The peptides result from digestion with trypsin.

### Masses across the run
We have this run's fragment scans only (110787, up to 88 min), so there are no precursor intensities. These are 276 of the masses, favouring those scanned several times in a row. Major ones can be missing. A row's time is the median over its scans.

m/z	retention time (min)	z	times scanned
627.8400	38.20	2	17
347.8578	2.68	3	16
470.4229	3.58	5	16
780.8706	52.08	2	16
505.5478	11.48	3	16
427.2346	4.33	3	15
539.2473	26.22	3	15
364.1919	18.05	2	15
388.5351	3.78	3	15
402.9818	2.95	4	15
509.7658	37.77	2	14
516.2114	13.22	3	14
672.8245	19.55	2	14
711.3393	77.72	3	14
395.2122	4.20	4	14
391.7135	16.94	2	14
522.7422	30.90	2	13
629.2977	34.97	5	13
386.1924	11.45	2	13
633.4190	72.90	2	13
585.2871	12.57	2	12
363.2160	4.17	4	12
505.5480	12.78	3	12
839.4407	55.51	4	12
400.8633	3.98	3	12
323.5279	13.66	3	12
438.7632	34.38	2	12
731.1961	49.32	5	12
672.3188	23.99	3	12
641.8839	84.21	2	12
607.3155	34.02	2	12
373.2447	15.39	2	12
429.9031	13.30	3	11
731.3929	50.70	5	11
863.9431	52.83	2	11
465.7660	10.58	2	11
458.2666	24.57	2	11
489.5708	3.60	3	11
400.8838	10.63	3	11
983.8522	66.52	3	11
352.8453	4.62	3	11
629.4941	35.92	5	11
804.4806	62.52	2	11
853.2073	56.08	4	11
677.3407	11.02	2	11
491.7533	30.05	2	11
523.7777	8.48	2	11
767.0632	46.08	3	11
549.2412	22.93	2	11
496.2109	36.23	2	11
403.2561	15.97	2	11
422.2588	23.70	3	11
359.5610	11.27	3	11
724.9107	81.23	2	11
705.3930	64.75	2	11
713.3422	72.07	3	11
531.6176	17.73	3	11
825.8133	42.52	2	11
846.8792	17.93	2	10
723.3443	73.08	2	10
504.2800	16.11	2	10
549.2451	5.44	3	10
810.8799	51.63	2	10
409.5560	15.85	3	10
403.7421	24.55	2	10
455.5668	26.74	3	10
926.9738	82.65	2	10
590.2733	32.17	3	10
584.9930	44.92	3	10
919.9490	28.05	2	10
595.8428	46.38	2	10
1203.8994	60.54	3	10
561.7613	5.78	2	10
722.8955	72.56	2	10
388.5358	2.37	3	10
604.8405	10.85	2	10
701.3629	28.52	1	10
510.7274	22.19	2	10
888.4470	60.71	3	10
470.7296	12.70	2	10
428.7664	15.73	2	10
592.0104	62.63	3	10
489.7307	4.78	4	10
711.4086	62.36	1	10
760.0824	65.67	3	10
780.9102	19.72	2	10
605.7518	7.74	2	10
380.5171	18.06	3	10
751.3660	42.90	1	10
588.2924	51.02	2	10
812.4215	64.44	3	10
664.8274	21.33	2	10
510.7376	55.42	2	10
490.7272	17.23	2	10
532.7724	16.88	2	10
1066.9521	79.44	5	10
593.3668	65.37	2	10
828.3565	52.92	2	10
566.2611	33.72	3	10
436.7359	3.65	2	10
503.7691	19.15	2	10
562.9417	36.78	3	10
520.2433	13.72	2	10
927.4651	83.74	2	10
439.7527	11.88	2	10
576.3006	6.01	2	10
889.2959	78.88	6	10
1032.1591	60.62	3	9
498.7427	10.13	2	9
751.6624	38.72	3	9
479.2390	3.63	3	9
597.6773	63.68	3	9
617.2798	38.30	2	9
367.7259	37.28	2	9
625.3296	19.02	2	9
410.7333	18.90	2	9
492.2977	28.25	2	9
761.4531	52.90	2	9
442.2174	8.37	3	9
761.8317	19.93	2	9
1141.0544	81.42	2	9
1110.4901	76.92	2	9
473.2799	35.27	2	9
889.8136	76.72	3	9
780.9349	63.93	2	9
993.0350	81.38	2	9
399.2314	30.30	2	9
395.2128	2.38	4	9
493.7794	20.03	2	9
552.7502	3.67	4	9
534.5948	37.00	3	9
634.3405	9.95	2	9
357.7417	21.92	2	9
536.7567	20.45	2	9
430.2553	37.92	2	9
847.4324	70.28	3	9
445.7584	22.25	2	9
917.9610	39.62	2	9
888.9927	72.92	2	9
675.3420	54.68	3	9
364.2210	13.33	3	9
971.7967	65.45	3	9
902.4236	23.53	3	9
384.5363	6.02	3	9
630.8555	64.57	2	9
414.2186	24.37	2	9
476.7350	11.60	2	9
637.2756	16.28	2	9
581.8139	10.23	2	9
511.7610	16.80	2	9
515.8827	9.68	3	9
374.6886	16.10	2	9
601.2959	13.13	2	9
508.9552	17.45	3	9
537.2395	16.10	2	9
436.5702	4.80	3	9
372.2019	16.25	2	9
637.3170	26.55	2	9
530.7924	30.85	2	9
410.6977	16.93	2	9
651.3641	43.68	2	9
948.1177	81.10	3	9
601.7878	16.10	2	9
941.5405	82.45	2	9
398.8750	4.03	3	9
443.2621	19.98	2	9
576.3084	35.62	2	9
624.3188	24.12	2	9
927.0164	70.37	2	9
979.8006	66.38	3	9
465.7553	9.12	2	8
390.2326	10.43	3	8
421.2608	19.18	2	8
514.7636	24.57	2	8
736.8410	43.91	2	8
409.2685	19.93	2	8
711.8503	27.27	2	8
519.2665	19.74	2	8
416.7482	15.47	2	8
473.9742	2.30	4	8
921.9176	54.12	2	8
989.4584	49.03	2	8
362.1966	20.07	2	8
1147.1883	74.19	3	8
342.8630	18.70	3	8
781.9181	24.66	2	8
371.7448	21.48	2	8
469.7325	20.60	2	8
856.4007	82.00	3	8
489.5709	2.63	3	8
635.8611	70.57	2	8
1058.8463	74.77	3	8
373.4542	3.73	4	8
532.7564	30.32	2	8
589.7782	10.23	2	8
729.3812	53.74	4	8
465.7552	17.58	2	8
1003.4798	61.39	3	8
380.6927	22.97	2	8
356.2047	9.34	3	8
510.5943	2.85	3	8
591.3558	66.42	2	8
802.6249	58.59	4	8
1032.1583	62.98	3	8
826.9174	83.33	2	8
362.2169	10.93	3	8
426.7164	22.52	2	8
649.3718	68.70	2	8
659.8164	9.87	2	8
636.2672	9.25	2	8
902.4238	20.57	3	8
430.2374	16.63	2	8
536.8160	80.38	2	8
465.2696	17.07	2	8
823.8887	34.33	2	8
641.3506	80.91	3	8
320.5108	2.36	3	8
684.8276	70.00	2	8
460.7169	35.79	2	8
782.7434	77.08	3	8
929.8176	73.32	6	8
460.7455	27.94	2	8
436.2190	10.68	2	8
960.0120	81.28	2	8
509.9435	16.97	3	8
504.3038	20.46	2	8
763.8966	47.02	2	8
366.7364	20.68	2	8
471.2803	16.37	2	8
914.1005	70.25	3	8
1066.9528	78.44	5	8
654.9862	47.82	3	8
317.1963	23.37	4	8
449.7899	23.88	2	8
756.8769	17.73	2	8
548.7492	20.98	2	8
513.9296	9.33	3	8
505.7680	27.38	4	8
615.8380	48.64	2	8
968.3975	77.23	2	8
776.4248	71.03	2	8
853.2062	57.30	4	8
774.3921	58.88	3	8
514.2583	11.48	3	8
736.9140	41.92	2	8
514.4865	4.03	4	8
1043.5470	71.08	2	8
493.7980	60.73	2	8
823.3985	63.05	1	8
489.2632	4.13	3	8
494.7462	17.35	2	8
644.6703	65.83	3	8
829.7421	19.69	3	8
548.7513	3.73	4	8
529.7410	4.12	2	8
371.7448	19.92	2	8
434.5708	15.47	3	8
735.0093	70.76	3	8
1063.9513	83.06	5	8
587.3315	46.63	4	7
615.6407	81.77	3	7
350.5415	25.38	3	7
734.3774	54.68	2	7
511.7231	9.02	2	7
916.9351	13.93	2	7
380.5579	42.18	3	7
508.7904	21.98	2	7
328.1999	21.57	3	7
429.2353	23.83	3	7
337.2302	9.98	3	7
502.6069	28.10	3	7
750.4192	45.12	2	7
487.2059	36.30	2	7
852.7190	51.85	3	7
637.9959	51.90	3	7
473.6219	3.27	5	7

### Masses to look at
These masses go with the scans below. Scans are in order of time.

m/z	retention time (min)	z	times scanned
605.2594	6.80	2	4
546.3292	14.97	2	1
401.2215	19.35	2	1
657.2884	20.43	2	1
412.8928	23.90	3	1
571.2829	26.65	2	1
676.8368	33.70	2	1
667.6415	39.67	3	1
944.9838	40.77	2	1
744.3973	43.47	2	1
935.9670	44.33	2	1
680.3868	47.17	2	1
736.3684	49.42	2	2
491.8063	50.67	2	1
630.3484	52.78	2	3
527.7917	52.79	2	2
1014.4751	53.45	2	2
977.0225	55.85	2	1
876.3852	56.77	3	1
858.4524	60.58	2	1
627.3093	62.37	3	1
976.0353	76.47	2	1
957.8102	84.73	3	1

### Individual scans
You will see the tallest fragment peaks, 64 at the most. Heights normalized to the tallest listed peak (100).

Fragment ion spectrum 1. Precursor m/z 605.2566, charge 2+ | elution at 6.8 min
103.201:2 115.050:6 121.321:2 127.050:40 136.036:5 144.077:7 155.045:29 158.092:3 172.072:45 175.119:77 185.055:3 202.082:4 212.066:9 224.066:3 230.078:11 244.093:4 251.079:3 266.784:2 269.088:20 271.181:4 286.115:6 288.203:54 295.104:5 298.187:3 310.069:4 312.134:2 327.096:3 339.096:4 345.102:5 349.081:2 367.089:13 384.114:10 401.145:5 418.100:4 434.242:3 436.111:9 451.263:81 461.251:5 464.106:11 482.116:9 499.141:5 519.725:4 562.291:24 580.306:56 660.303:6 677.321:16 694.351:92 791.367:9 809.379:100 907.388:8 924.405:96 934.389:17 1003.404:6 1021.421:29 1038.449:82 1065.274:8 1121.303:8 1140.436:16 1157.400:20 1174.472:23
Marked peaks: 175.119 (y1); 288.203 (y2); 451.263 (y3); 580.306 (y4); 694.351 (y5); 809.379 (y6); 924.405 (y7); 1038.449 (y8); 519.725 (y8^2); 172.072 (b2); 286.115 (b3); 401.145 (b4); 158.092 (y1-17); 434.242 (y3-17); 562.291 (y4-18); 677.321 (y5-17); 791.367 (y6-18); 907.388 (y7-17); 1021.421 (y8-17); 155.045 (b2-17); 269.088 (b3-17); 384.114 (b4-17); 499.141 (b5-17); 144.077 (a2); 202.082 (internal ND-28); 230.078 (internal ND); 244.093 (internal NE); 345.102 (internal NDD)
Candidates:
#1 GNNDDNEYLR [probable, 90%]

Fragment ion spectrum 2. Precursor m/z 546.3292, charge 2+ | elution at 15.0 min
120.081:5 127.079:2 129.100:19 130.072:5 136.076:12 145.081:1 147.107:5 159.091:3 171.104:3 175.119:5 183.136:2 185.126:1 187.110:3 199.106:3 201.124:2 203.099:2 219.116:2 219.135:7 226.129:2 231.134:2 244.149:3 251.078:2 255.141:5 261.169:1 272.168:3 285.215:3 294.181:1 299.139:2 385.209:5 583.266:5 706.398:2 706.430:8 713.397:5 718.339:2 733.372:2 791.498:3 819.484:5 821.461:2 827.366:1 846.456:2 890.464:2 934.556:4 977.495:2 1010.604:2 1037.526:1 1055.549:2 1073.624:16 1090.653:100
Marked peaks: 175.119 (y1); 272.168 (y2); 706.430 (y6); 821.461 (y7); 934.556 (y8); 706.398 (b6); 819.484 (b7); 255.141 (y2-17); 1090.653 (precursor)
Candidates:
#1 RIDALHLPR selected as M+1 [probable, 85%]

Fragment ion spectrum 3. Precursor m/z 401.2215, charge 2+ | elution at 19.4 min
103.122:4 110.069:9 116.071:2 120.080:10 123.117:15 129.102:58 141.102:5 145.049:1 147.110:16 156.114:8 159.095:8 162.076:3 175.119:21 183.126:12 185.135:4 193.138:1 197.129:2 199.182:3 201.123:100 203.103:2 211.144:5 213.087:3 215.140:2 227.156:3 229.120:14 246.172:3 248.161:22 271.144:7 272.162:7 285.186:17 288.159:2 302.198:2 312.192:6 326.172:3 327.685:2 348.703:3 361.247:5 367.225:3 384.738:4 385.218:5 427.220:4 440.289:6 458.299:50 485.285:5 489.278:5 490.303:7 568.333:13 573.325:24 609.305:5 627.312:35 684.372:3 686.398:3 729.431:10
Marked peaks: 147.110 (y1); 248.161 (y2); 361.247 (y3); 458.299 (y4); 573.325 (y5); 686.398 (y6); 229.120 (b2); 129.102 (y1-18); 440.289 (y4-18); 201.123 (a2); 197.129 (internal LT-18); 211.144 (internal PL); 213.087 (internal DP); 215.140 (internal LT); 312.192 (internal PLT); 326.172 (internal LDP); 427.220 (internal DPLT)
Candidates:
#1 DLDPLTK [probable, 95%]

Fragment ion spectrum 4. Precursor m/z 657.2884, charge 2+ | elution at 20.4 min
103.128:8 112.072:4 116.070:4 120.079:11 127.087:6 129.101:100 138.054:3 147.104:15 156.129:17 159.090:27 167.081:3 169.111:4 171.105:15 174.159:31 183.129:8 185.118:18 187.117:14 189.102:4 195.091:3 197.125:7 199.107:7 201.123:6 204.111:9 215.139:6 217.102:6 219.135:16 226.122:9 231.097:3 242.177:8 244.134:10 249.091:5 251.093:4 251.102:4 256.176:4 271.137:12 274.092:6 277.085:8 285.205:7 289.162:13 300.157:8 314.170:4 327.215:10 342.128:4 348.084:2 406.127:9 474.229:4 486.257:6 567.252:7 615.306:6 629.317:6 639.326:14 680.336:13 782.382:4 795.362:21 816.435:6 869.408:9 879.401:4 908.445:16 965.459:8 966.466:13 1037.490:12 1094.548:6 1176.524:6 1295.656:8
Marked peaks: 289.162 (y2); 567.252 (y4); 680.336 (y5); 795.362 (y6); 908.445 (y7); 1037.490 (y8); 277.085 (b2); 406.127 (b3); 342.128 (b3-64); 249.091 (a2)
Candidates:
#1 M[+15.9949]EEIDLYDNR [secure, 99%]

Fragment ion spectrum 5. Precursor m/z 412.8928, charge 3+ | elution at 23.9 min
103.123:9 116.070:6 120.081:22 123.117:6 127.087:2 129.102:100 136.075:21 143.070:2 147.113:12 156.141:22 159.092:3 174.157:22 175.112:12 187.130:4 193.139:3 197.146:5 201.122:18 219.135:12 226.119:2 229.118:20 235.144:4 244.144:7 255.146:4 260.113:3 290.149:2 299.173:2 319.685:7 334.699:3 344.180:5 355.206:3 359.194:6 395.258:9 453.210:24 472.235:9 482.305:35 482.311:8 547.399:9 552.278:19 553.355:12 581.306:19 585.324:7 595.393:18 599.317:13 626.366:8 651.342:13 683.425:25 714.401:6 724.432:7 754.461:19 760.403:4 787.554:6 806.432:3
Marked peaks: 290.149 (y2); 453.210 (y3); 552.278 (y4); 651.342 (y5); 472.235 (b4); 585.324 (b5); 226.119 (b2-18); 136.075 (imm(Y))
Candidates:
#1 KDDILVVYDR selected as M+1 [secure, 99%]

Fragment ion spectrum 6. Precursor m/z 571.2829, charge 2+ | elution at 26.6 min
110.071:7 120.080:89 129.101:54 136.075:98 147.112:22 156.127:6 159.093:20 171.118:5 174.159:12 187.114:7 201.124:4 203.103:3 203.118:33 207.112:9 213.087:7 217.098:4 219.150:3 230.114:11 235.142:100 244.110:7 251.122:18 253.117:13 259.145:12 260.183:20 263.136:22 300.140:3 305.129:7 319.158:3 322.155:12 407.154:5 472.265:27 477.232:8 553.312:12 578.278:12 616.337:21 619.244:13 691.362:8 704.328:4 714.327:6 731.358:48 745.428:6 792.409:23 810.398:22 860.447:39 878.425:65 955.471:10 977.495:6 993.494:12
Marked peaks: 147.112 (y1); 319.158 (y3); 477.232 (y5); 578.278 (y6); 691.362 (y7); 792.409 (y8); 955.471 (y9); 129.101 (y1-18); 230.114 (y5-18^2); 322.155 (a2); 136.075 (imm(Y)); 159.093 (imm(W))
Candidates:
#1 WYTLTGTDGK [probable, 90%]

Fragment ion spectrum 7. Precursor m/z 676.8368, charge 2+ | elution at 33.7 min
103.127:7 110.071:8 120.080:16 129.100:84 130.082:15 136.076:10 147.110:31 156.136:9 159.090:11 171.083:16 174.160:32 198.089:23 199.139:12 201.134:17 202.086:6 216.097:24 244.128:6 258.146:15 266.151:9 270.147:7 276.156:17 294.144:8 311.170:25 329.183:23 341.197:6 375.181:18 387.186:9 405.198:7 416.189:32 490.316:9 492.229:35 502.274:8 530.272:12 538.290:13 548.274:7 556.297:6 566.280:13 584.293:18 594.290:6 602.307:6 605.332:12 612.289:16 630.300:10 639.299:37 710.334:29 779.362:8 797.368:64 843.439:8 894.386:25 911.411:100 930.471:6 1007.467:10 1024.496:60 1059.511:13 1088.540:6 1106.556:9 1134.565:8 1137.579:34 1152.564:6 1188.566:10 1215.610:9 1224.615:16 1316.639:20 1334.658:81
Marked peaks: 147.110 (y1); 276.156 (y2); 405.198 (y3); 492.229 (y4); 639.299 (y5); 710.334 (y6); 797.368 (y7); 911.411 (y8); 1024.496 (y9); 1137.579 (y10); 1224.615 (y11); 216.097 (b2); 329.183 (b3); 258.146 (y2-18); 387.186 (y3-18); 779.362 (y7-18); 894.386 (y8-17); 1007.467 (y9-17); 198.089 (b2-18); 311.170 (b3-18); 843.439 (b8-18); 930.471 (b9-18); 1059.511 (b10-18); 120.080 (imm(F))
Candidates:
#1 QSLLNSAFSEEK [secure, 99%]

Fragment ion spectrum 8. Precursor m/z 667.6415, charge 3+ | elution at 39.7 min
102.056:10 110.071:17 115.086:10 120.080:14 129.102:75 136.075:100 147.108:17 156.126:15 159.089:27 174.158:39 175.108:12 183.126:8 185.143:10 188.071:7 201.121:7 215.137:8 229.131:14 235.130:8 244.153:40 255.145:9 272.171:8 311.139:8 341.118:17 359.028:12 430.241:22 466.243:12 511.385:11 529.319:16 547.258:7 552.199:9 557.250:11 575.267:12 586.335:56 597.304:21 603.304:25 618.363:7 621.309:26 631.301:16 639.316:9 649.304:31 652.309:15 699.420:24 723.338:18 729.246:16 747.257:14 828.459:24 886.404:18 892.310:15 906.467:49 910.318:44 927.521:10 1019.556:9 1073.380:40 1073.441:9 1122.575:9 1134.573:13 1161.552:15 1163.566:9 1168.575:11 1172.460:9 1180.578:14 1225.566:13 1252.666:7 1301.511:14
Marked peaks: 272.171 (y2); 430.241 (y4); 529.319 (y5); 586.335 (y6); 699.420 (y7); 828.459 (y8); 927.521 (y9); 747.257 (b6); 910.318 (b7); 1073.380 (b8); 1172.460 (b9); 1301.511 (b10); 255.145 (y2-17); 729.246 (b6-18); 892.310 (b7-18); 102.056 (imm(E)); 110.071 (imm(H)); 136.075 (imm(Y))
Candidates:
#1 HDEDYSYYVELGVGTPR selected as M+1 [secure, 99%]

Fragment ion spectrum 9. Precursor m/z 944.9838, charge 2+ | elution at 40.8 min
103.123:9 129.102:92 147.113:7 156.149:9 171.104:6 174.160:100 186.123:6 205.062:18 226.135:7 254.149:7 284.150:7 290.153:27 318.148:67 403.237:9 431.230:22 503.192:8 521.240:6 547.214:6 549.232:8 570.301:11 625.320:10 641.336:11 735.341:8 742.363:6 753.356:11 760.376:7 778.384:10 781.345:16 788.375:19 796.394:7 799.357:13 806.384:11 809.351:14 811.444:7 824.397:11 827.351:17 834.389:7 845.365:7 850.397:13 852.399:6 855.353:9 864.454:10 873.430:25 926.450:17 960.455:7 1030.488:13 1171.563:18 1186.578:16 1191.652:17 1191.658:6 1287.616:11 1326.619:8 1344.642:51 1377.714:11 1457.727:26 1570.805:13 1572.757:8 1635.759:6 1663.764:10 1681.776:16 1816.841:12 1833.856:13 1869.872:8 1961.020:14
Marked peaks: 147.113 (y1); 625.320 (y5); 788.375 (y6); 1030.488 (y9); 1186.578 (y11); 1287.616 (y12); 1344.642 (y13); 1457.727 (y14); 1570.805 (y15); 205.062 (b2); 318.148 (b3); 431.230 (b4); 129.102 (y1-18); 1326.619 (y13-18); 254.149 (b3-64); 290.153 (a3); 403.237 (a4)
Candidates:
#1 M[+15.9949]GIIIGTGVNGAYYESVK selected as M+1 [secure, 99%]

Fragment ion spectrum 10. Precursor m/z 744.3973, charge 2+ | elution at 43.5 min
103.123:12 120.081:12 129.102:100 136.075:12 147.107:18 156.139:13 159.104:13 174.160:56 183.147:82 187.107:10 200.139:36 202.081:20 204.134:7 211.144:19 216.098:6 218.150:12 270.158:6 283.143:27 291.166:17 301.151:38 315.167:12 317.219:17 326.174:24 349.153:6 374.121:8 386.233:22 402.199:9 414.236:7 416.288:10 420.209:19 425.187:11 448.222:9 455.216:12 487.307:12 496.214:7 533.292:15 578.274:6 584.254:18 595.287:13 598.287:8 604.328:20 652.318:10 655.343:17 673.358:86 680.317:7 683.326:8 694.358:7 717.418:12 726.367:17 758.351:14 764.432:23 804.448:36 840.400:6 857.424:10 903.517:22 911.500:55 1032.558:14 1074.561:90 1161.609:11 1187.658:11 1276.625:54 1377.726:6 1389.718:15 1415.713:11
Marked peaks: 218.150 (y2); 317.219 (y3); 416.288 (y4); 764.432 (y7); 911.500 (y8); 1074.561 (y9); 1187.658 (y10); 187.107 (b2); 301.151 (b3); 414.236 (b4); 129.102 (y1-18); 200.139 (y2-18); 283.143 (b3-18); 315.167 (internal SNI); 349.153 (internal NYA); 448.222 (internal NYAV); 120.081 (imm(F)); 136.075 (imm(Y))
Candidates:
#1 VSNIYFNYAVVAK [secure, 99%]

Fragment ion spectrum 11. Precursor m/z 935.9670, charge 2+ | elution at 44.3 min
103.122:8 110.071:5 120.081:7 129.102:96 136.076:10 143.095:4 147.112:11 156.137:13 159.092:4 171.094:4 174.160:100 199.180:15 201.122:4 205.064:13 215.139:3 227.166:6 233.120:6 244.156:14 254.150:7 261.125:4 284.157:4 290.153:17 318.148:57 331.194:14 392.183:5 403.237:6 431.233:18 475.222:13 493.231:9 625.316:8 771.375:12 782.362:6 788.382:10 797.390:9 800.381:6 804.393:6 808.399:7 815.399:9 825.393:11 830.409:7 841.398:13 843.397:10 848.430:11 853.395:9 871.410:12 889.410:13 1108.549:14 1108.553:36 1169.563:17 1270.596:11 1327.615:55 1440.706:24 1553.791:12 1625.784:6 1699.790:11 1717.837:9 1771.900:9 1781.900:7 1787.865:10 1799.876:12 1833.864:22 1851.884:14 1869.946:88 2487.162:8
Marked peaks: 147.112 (y1); 625.316 (y5); 788.382 (y6); 1169.563 (y11); 1270.596 (y12); 1327.615 (y13); 1440.706 (y14); 1553.791 (y15); 205.064 (b2); 318.148 (b3); 431.233 (b4); 129.102 (y1-18); 841.398 (y7-18); 254.150 (b3-64); 290.153 (a3); 403.237 (a4); 136.076 (imm(Y))
Candidates:
#1 M[+15.9949]GIIIGTGVN[-17.0265]GAYYESVK [favoured, 70%]

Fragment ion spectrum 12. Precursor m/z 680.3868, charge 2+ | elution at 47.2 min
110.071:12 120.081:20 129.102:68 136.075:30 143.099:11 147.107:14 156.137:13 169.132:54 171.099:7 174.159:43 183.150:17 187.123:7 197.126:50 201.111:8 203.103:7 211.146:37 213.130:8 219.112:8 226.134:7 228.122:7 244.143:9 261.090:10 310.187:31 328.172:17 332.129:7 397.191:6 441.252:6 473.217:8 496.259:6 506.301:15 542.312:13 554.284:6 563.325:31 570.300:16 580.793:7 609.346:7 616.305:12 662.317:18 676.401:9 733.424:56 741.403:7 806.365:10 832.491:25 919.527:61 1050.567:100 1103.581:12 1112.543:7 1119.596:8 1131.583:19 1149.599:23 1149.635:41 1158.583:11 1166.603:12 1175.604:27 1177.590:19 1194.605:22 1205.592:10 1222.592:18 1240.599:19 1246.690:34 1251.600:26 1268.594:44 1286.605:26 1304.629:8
Marked peaks: 506.301 (y4); 563.325 (y5); 676.401 (y6); 733.424 (y7); 832.491 (y8); 919.527 (y9); 1050.567 (y10); 1149.635 (y11); 1246.690 (y12); 211.146 (b2); 441.252 (b4); 129.102 (y1-18); 609.346 (b6-18); 183.150 (a2); 328.172 (internal PVM); 136.075 (imm(Y))
Candidates:
#1 IPVMSVGLGPVYK [secure, 99%]

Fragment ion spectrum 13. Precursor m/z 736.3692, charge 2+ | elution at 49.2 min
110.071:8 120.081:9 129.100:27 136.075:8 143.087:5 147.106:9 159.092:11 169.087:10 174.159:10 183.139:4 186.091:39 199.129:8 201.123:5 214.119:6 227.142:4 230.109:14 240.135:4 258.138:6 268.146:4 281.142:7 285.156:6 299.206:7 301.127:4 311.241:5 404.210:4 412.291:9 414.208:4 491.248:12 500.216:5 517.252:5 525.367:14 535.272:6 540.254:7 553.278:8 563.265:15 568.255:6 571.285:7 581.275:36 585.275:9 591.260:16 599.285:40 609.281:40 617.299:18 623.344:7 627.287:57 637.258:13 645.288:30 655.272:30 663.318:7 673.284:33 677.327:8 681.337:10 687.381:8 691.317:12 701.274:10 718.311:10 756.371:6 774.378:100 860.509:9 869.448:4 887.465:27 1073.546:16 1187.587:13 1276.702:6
Marked peaks: 404.210 (y3); 491.248 (y4); 677.327 (y5); 774.378 (y6); 887.465 (y7); 1073.546 (y8); 1187.587 (y9); 285.156 (b3); 585.275 (b5); 756.371 (y6-18); 869.448 (y7-18); 568.255 (b5-17); 681.337 (b6-17); 500.216 (internal PWSE); 159.092 (imm(W))
Candidates:
#1 ANVNWLPWSEQK [secure, 99%]

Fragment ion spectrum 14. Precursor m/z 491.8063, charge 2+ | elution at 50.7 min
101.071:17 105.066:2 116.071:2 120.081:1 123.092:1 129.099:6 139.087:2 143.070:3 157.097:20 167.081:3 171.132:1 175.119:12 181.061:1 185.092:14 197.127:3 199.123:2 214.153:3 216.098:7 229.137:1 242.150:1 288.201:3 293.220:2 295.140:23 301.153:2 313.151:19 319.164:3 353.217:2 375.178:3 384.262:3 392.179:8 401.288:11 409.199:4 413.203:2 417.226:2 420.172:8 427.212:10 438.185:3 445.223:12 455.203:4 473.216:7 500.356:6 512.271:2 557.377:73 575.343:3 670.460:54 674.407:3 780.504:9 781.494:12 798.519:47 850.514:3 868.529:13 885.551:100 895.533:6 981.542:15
Marked peaks: 175.119 (y1); 288.201 (y2); 401.288 (y3); 500.356 (y4); 557.377 (y5); 670.460 (y6); 798.519 (y7); 885.551 (y8); 185.092 (b2); 313.151 (b3); 384.262 (y3-17); 781.494 (y7-17); 868.529 (y8-17); 167.081 (b2-18); 295.140 (b3-18); 157.097 (a2); 214.153 (internal QI-28); 216.098 (internal SQ); 242.150 (internal QI); 101.071 (imm(Q))
Candidates:
#1 PSQIGVLLR [secure, 99%]

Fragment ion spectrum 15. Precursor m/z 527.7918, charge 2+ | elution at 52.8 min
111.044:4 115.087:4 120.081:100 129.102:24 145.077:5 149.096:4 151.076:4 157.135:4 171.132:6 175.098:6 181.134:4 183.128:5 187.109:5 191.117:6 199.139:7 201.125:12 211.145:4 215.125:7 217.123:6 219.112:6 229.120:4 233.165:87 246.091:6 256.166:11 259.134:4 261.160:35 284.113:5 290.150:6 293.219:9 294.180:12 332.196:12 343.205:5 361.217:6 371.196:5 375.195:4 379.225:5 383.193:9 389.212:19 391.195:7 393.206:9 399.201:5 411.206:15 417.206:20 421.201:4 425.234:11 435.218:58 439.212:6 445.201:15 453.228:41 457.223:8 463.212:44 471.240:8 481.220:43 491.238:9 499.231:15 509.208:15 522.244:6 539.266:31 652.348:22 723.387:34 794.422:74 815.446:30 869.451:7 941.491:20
Marked peaks: 294.180 (y2); 539.266 (y4); 652.348 (y5); 723.387 (y6); 794.422 (y7); 941.491 (y8); 261.160 (b2); 332.196 (b3); 129.102 (y1-18); 391.195 (y3-17); 522.244 (y4-17); 233.165 (a2); 191.117 (internal FA-28); 219.112 (internal FA); 246.091 (internal MN); 256.166 (internal AAI); 290.150 (internal FAA); 120.081 (imm(F))
Candidates:
#1 LFAAIMNFK [secure, 99%]

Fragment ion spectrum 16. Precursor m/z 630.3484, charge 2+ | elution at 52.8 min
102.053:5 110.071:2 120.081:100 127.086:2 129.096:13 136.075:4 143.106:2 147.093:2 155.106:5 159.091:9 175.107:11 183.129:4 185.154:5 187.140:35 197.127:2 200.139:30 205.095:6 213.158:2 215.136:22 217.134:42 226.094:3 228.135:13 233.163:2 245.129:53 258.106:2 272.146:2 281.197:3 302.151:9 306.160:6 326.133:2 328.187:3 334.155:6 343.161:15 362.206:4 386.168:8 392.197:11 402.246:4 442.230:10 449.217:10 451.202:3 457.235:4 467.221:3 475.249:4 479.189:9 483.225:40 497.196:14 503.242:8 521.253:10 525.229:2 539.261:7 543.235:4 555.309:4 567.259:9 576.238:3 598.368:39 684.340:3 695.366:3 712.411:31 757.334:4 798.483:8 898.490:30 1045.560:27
Marked peaks: 402.246 (y3); 598.368 (y5); 712.411 (y6); 898.490 (y7); 1045.560 (y8); 215.136 (b2); 362.206 (b3); 197.127 (b2-18); 120.081 (imm(F)); 159.091 (imm(W))
Candidates:
#1 TLFWNPVINR [secure, 99%]

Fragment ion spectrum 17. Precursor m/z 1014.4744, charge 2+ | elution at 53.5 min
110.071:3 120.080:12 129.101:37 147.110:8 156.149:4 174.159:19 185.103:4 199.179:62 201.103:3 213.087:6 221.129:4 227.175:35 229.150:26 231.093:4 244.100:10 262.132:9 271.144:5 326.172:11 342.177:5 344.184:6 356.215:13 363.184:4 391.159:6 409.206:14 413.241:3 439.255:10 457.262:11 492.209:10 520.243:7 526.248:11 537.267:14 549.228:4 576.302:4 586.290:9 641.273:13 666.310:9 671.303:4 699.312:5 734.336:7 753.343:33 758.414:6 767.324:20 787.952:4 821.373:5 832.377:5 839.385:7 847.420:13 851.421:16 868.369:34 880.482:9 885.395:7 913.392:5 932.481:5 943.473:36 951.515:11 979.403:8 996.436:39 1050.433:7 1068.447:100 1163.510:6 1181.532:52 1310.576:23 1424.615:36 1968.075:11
Marked peaks: 409.206 (y3); 537.267 (y4); 666.310 (y5); 753.343 (y6); 868.369 (y7); 1068.447 (y9); 1181.532 (y10); 1310.576 (y11); 1424.615 (y12); 227.175 (b2); 356.215 (b3); 457.262 (b4); 847.420 (b7); 129.101 (y1-18); 520.243 (y4-17); 979.403 (y8-18); 1050.433 (y9-18); 1163.510 (y10-18); 439.255 (b4-18); 943.473 (b8-17); 199.179 (a2); 326.172 (internal IET-18); 344.184 (internal IET); 391.159 (internal FNE); 492.209 (internal ETFN); 120.080 (imm(F))
Candidates:
#1 LIETFNEIAEDSEQFDK [secure, 99%]

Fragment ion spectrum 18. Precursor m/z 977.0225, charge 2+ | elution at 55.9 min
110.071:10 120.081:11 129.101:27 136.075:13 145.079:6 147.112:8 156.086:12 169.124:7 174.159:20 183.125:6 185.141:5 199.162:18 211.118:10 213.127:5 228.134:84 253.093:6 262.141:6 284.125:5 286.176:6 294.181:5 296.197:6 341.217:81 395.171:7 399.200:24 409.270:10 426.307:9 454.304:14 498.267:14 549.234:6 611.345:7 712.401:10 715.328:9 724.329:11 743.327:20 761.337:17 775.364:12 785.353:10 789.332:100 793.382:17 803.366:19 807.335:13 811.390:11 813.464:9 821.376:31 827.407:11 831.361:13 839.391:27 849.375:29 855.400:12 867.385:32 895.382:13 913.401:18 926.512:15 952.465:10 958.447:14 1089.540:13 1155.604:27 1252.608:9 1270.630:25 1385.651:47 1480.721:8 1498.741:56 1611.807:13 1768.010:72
Marked peaks: 147.112 (y1); 262.141 (y2); 399.200 (y3); 498.267 (y4); 611.345 (y5); 712.401 (y6); 1155.604 (y11); 1270.630 (y12); 1385.651 (y13); 1498.741 (y14); 1611.807 (y15); 228.134 (b2); 341.217 (b3); 454.304 (b4); 129.101 (y1-18); 1252.608 (y12-18); 1480.721 (y14-18); 426.307 (a4); 110.071 (imm(H))
Candidates:
#1 LNLILDDGGDLTTLVHDK selected as M+1 [secure, 99%]

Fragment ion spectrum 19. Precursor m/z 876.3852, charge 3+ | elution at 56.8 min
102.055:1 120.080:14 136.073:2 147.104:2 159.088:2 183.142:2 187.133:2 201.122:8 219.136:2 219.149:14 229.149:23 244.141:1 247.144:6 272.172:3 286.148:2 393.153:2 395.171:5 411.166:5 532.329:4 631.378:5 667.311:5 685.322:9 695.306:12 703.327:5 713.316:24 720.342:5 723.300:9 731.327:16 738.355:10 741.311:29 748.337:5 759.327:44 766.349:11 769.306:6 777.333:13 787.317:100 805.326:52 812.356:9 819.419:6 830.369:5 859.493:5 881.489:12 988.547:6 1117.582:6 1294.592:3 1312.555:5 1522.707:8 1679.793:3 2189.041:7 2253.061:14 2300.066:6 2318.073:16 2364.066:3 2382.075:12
Marked peaks: none made
Candidates: no reliable match

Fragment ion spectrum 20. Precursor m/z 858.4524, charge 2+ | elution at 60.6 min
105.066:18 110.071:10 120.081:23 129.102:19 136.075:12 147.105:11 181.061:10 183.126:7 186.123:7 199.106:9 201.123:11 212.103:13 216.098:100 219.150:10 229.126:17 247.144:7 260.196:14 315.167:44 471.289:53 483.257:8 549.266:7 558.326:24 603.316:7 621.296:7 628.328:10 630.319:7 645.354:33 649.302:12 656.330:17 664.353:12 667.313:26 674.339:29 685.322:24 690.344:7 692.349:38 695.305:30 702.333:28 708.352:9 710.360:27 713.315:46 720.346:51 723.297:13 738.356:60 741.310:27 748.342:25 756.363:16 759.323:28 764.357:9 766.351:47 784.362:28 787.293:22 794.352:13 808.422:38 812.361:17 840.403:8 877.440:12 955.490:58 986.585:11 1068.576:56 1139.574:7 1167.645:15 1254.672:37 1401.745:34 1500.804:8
Marked peaks: 260.196 (y2); 471.289 (y4); 558.326 (y5); 645.354 (y6); 808.422 (y7); 955.490 (y8); 1068.576 (y9); 1167.645 (y10); 1254.672 (y11); 1401.745 (y12); 1500.804 (y13); 216.098 (b2); 315.167 (b3); 549.266 (b5); 129.102 (y1-18); 628.328 (y6-17); 630.319 (b6-18); 120.081 (imm(F)); 136.075 (imm(Y))
Candidates:
#1 SQVFSVLFYSSPNLK [secure, 99%]

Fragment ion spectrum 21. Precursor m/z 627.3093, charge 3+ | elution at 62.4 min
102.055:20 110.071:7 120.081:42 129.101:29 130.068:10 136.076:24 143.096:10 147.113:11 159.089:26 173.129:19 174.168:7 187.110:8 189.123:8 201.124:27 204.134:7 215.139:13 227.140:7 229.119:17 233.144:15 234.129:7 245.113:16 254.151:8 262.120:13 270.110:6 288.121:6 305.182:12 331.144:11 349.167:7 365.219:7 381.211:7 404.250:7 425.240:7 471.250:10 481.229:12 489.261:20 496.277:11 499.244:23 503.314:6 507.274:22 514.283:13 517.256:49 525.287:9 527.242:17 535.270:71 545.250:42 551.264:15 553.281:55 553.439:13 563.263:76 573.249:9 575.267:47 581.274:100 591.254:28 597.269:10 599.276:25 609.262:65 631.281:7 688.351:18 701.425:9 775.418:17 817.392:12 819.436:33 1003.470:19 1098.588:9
Marked peaks: 147.113 (y1); 349.167 (y3); 575.267 (y5); 688.351 (y6); 817.392 (y7); 1003.470 (y8); 288.121 (b3); 129.101 (y1-18); 270.110 (b3-18); 102.055 (imm(E)); 120.081 (imm(F)); 159.089 (imm(W))
Candidates:
#1 ASEIQSFIWELPEDSK selected as M+1 [probable, 90%]

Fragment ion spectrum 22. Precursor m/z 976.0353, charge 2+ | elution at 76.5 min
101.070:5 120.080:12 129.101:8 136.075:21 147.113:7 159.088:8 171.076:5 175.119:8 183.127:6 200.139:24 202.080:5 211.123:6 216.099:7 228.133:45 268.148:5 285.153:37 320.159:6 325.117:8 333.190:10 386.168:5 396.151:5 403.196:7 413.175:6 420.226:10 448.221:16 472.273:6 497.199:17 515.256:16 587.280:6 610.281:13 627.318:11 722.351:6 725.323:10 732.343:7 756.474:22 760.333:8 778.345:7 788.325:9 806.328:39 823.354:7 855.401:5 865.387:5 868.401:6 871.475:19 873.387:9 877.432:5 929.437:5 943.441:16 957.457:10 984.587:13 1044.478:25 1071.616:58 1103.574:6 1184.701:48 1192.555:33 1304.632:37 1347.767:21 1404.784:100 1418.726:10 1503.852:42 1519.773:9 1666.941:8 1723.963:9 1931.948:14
Marked peaks: 175.119 (y1); 756.474 (y6); 984.587 (y8); 1071.616 (y9); 1184.701 (y10); 1347.767 (y11); 1404.784 (y12); 1503.852 (y13); 1666.941 (y14); 1723.963 (y15); 228.133 (b2); 285.153 (b3); 448.221 (b4); 587.280 (b6-17); 1418.726 (b13-18); 200.139 (a2); 420.226 (a4); 320.159 (internal GYV); 101.070 (imm(Q)); 136.075 (imm(Y))
Candidates:
#1 NLGYVGYLSLDQINLLR [secure, 99%]

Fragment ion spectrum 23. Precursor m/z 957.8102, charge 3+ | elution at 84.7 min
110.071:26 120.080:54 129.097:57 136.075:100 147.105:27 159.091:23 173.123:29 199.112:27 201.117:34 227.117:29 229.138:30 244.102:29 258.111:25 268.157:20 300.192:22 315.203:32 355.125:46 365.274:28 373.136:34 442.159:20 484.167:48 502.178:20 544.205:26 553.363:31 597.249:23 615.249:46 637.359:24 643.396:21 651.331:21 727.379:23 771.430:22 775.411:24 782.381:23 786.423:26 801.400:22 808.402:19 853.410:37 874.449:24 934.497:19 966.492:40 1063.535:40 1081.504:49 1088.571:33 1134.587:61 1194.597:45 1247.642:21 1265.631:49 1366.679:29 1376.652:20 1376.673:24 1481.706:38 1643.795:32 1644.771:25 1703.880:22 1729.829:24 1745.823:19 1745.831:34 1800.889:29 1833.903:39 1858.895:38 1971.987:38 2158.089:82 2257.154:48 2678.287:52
Marked peaks: 853.410 (y7); 966.492 (y8); 1081.504 (y9); 1194.597 (y10); 1265.631 (y11); 1366.679 (y12); 1481.706 (y13); 1644.771 (y14); 1745.823 (y15); 1858.895 (y16); 1971.987 (y17); 2158.089 (y19); 2257.154 (y20); 373.136 (b3); 502.178 (b4); 1247.642 (y11-18); 355.125 (b3-18); 484.167 (b4-18); 597.249 (b5-18); 300.192 (internal LVS); 120.080 (imm(F)); 136.075 (imm(Y))
Candidates:
#1 EDQELVSVLLTYDTALDLSDDFNKK [secure, 99%]

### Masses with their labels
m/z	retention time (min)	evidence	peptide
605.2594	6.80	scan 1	GNNDDNEYLR
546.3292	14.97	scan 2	RIDALHLPR selected as M+1
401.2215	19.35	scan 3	DLDPLTK
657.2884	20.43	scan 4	M[+15.9949]EEIDLYDNR
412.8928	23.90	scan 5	KDDILVVYDR selected as M+1
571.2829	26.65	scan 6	WYTLTGTDGK
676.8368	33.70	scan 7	QSLLNSAFSEEK
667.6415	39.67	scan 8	HDEDYSYYVELGVGTPR selected as M+1
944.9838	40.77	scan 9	M[+15.9949]GIIIGTGVNGAYYESVK selected as M+1
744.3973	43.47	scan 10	VSNIYFNYAVVAK
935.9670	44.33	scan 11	M[+15.9949]GIIIGTGVN[-17.0265]GAYYESVK (uncertain)
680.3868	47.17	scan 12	IPVMSVGLGPVYK
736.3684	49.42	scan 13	ANVNWLPWSEQK
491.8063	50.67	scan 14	PSQIGVLLR
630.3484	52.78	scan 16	TLFWNPVINR
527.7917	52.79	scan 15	LFAAIMNFK
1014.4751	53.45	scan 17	LIETFNEIAEDSEQFDK
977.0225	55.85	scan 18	LNLILDDGGDLTTLVHDK selected as M+1
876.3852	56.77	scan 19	no label
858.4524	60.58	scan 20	SQVFSVLFYSSPNLK
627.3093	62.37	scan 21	ASEIQSFIWELPEDSK selected as M+1
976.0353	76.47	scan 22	NLGYVGYLSLDQINLLR
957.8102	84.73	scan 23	EDQELVSVLLTYDTALDLSDDFNKK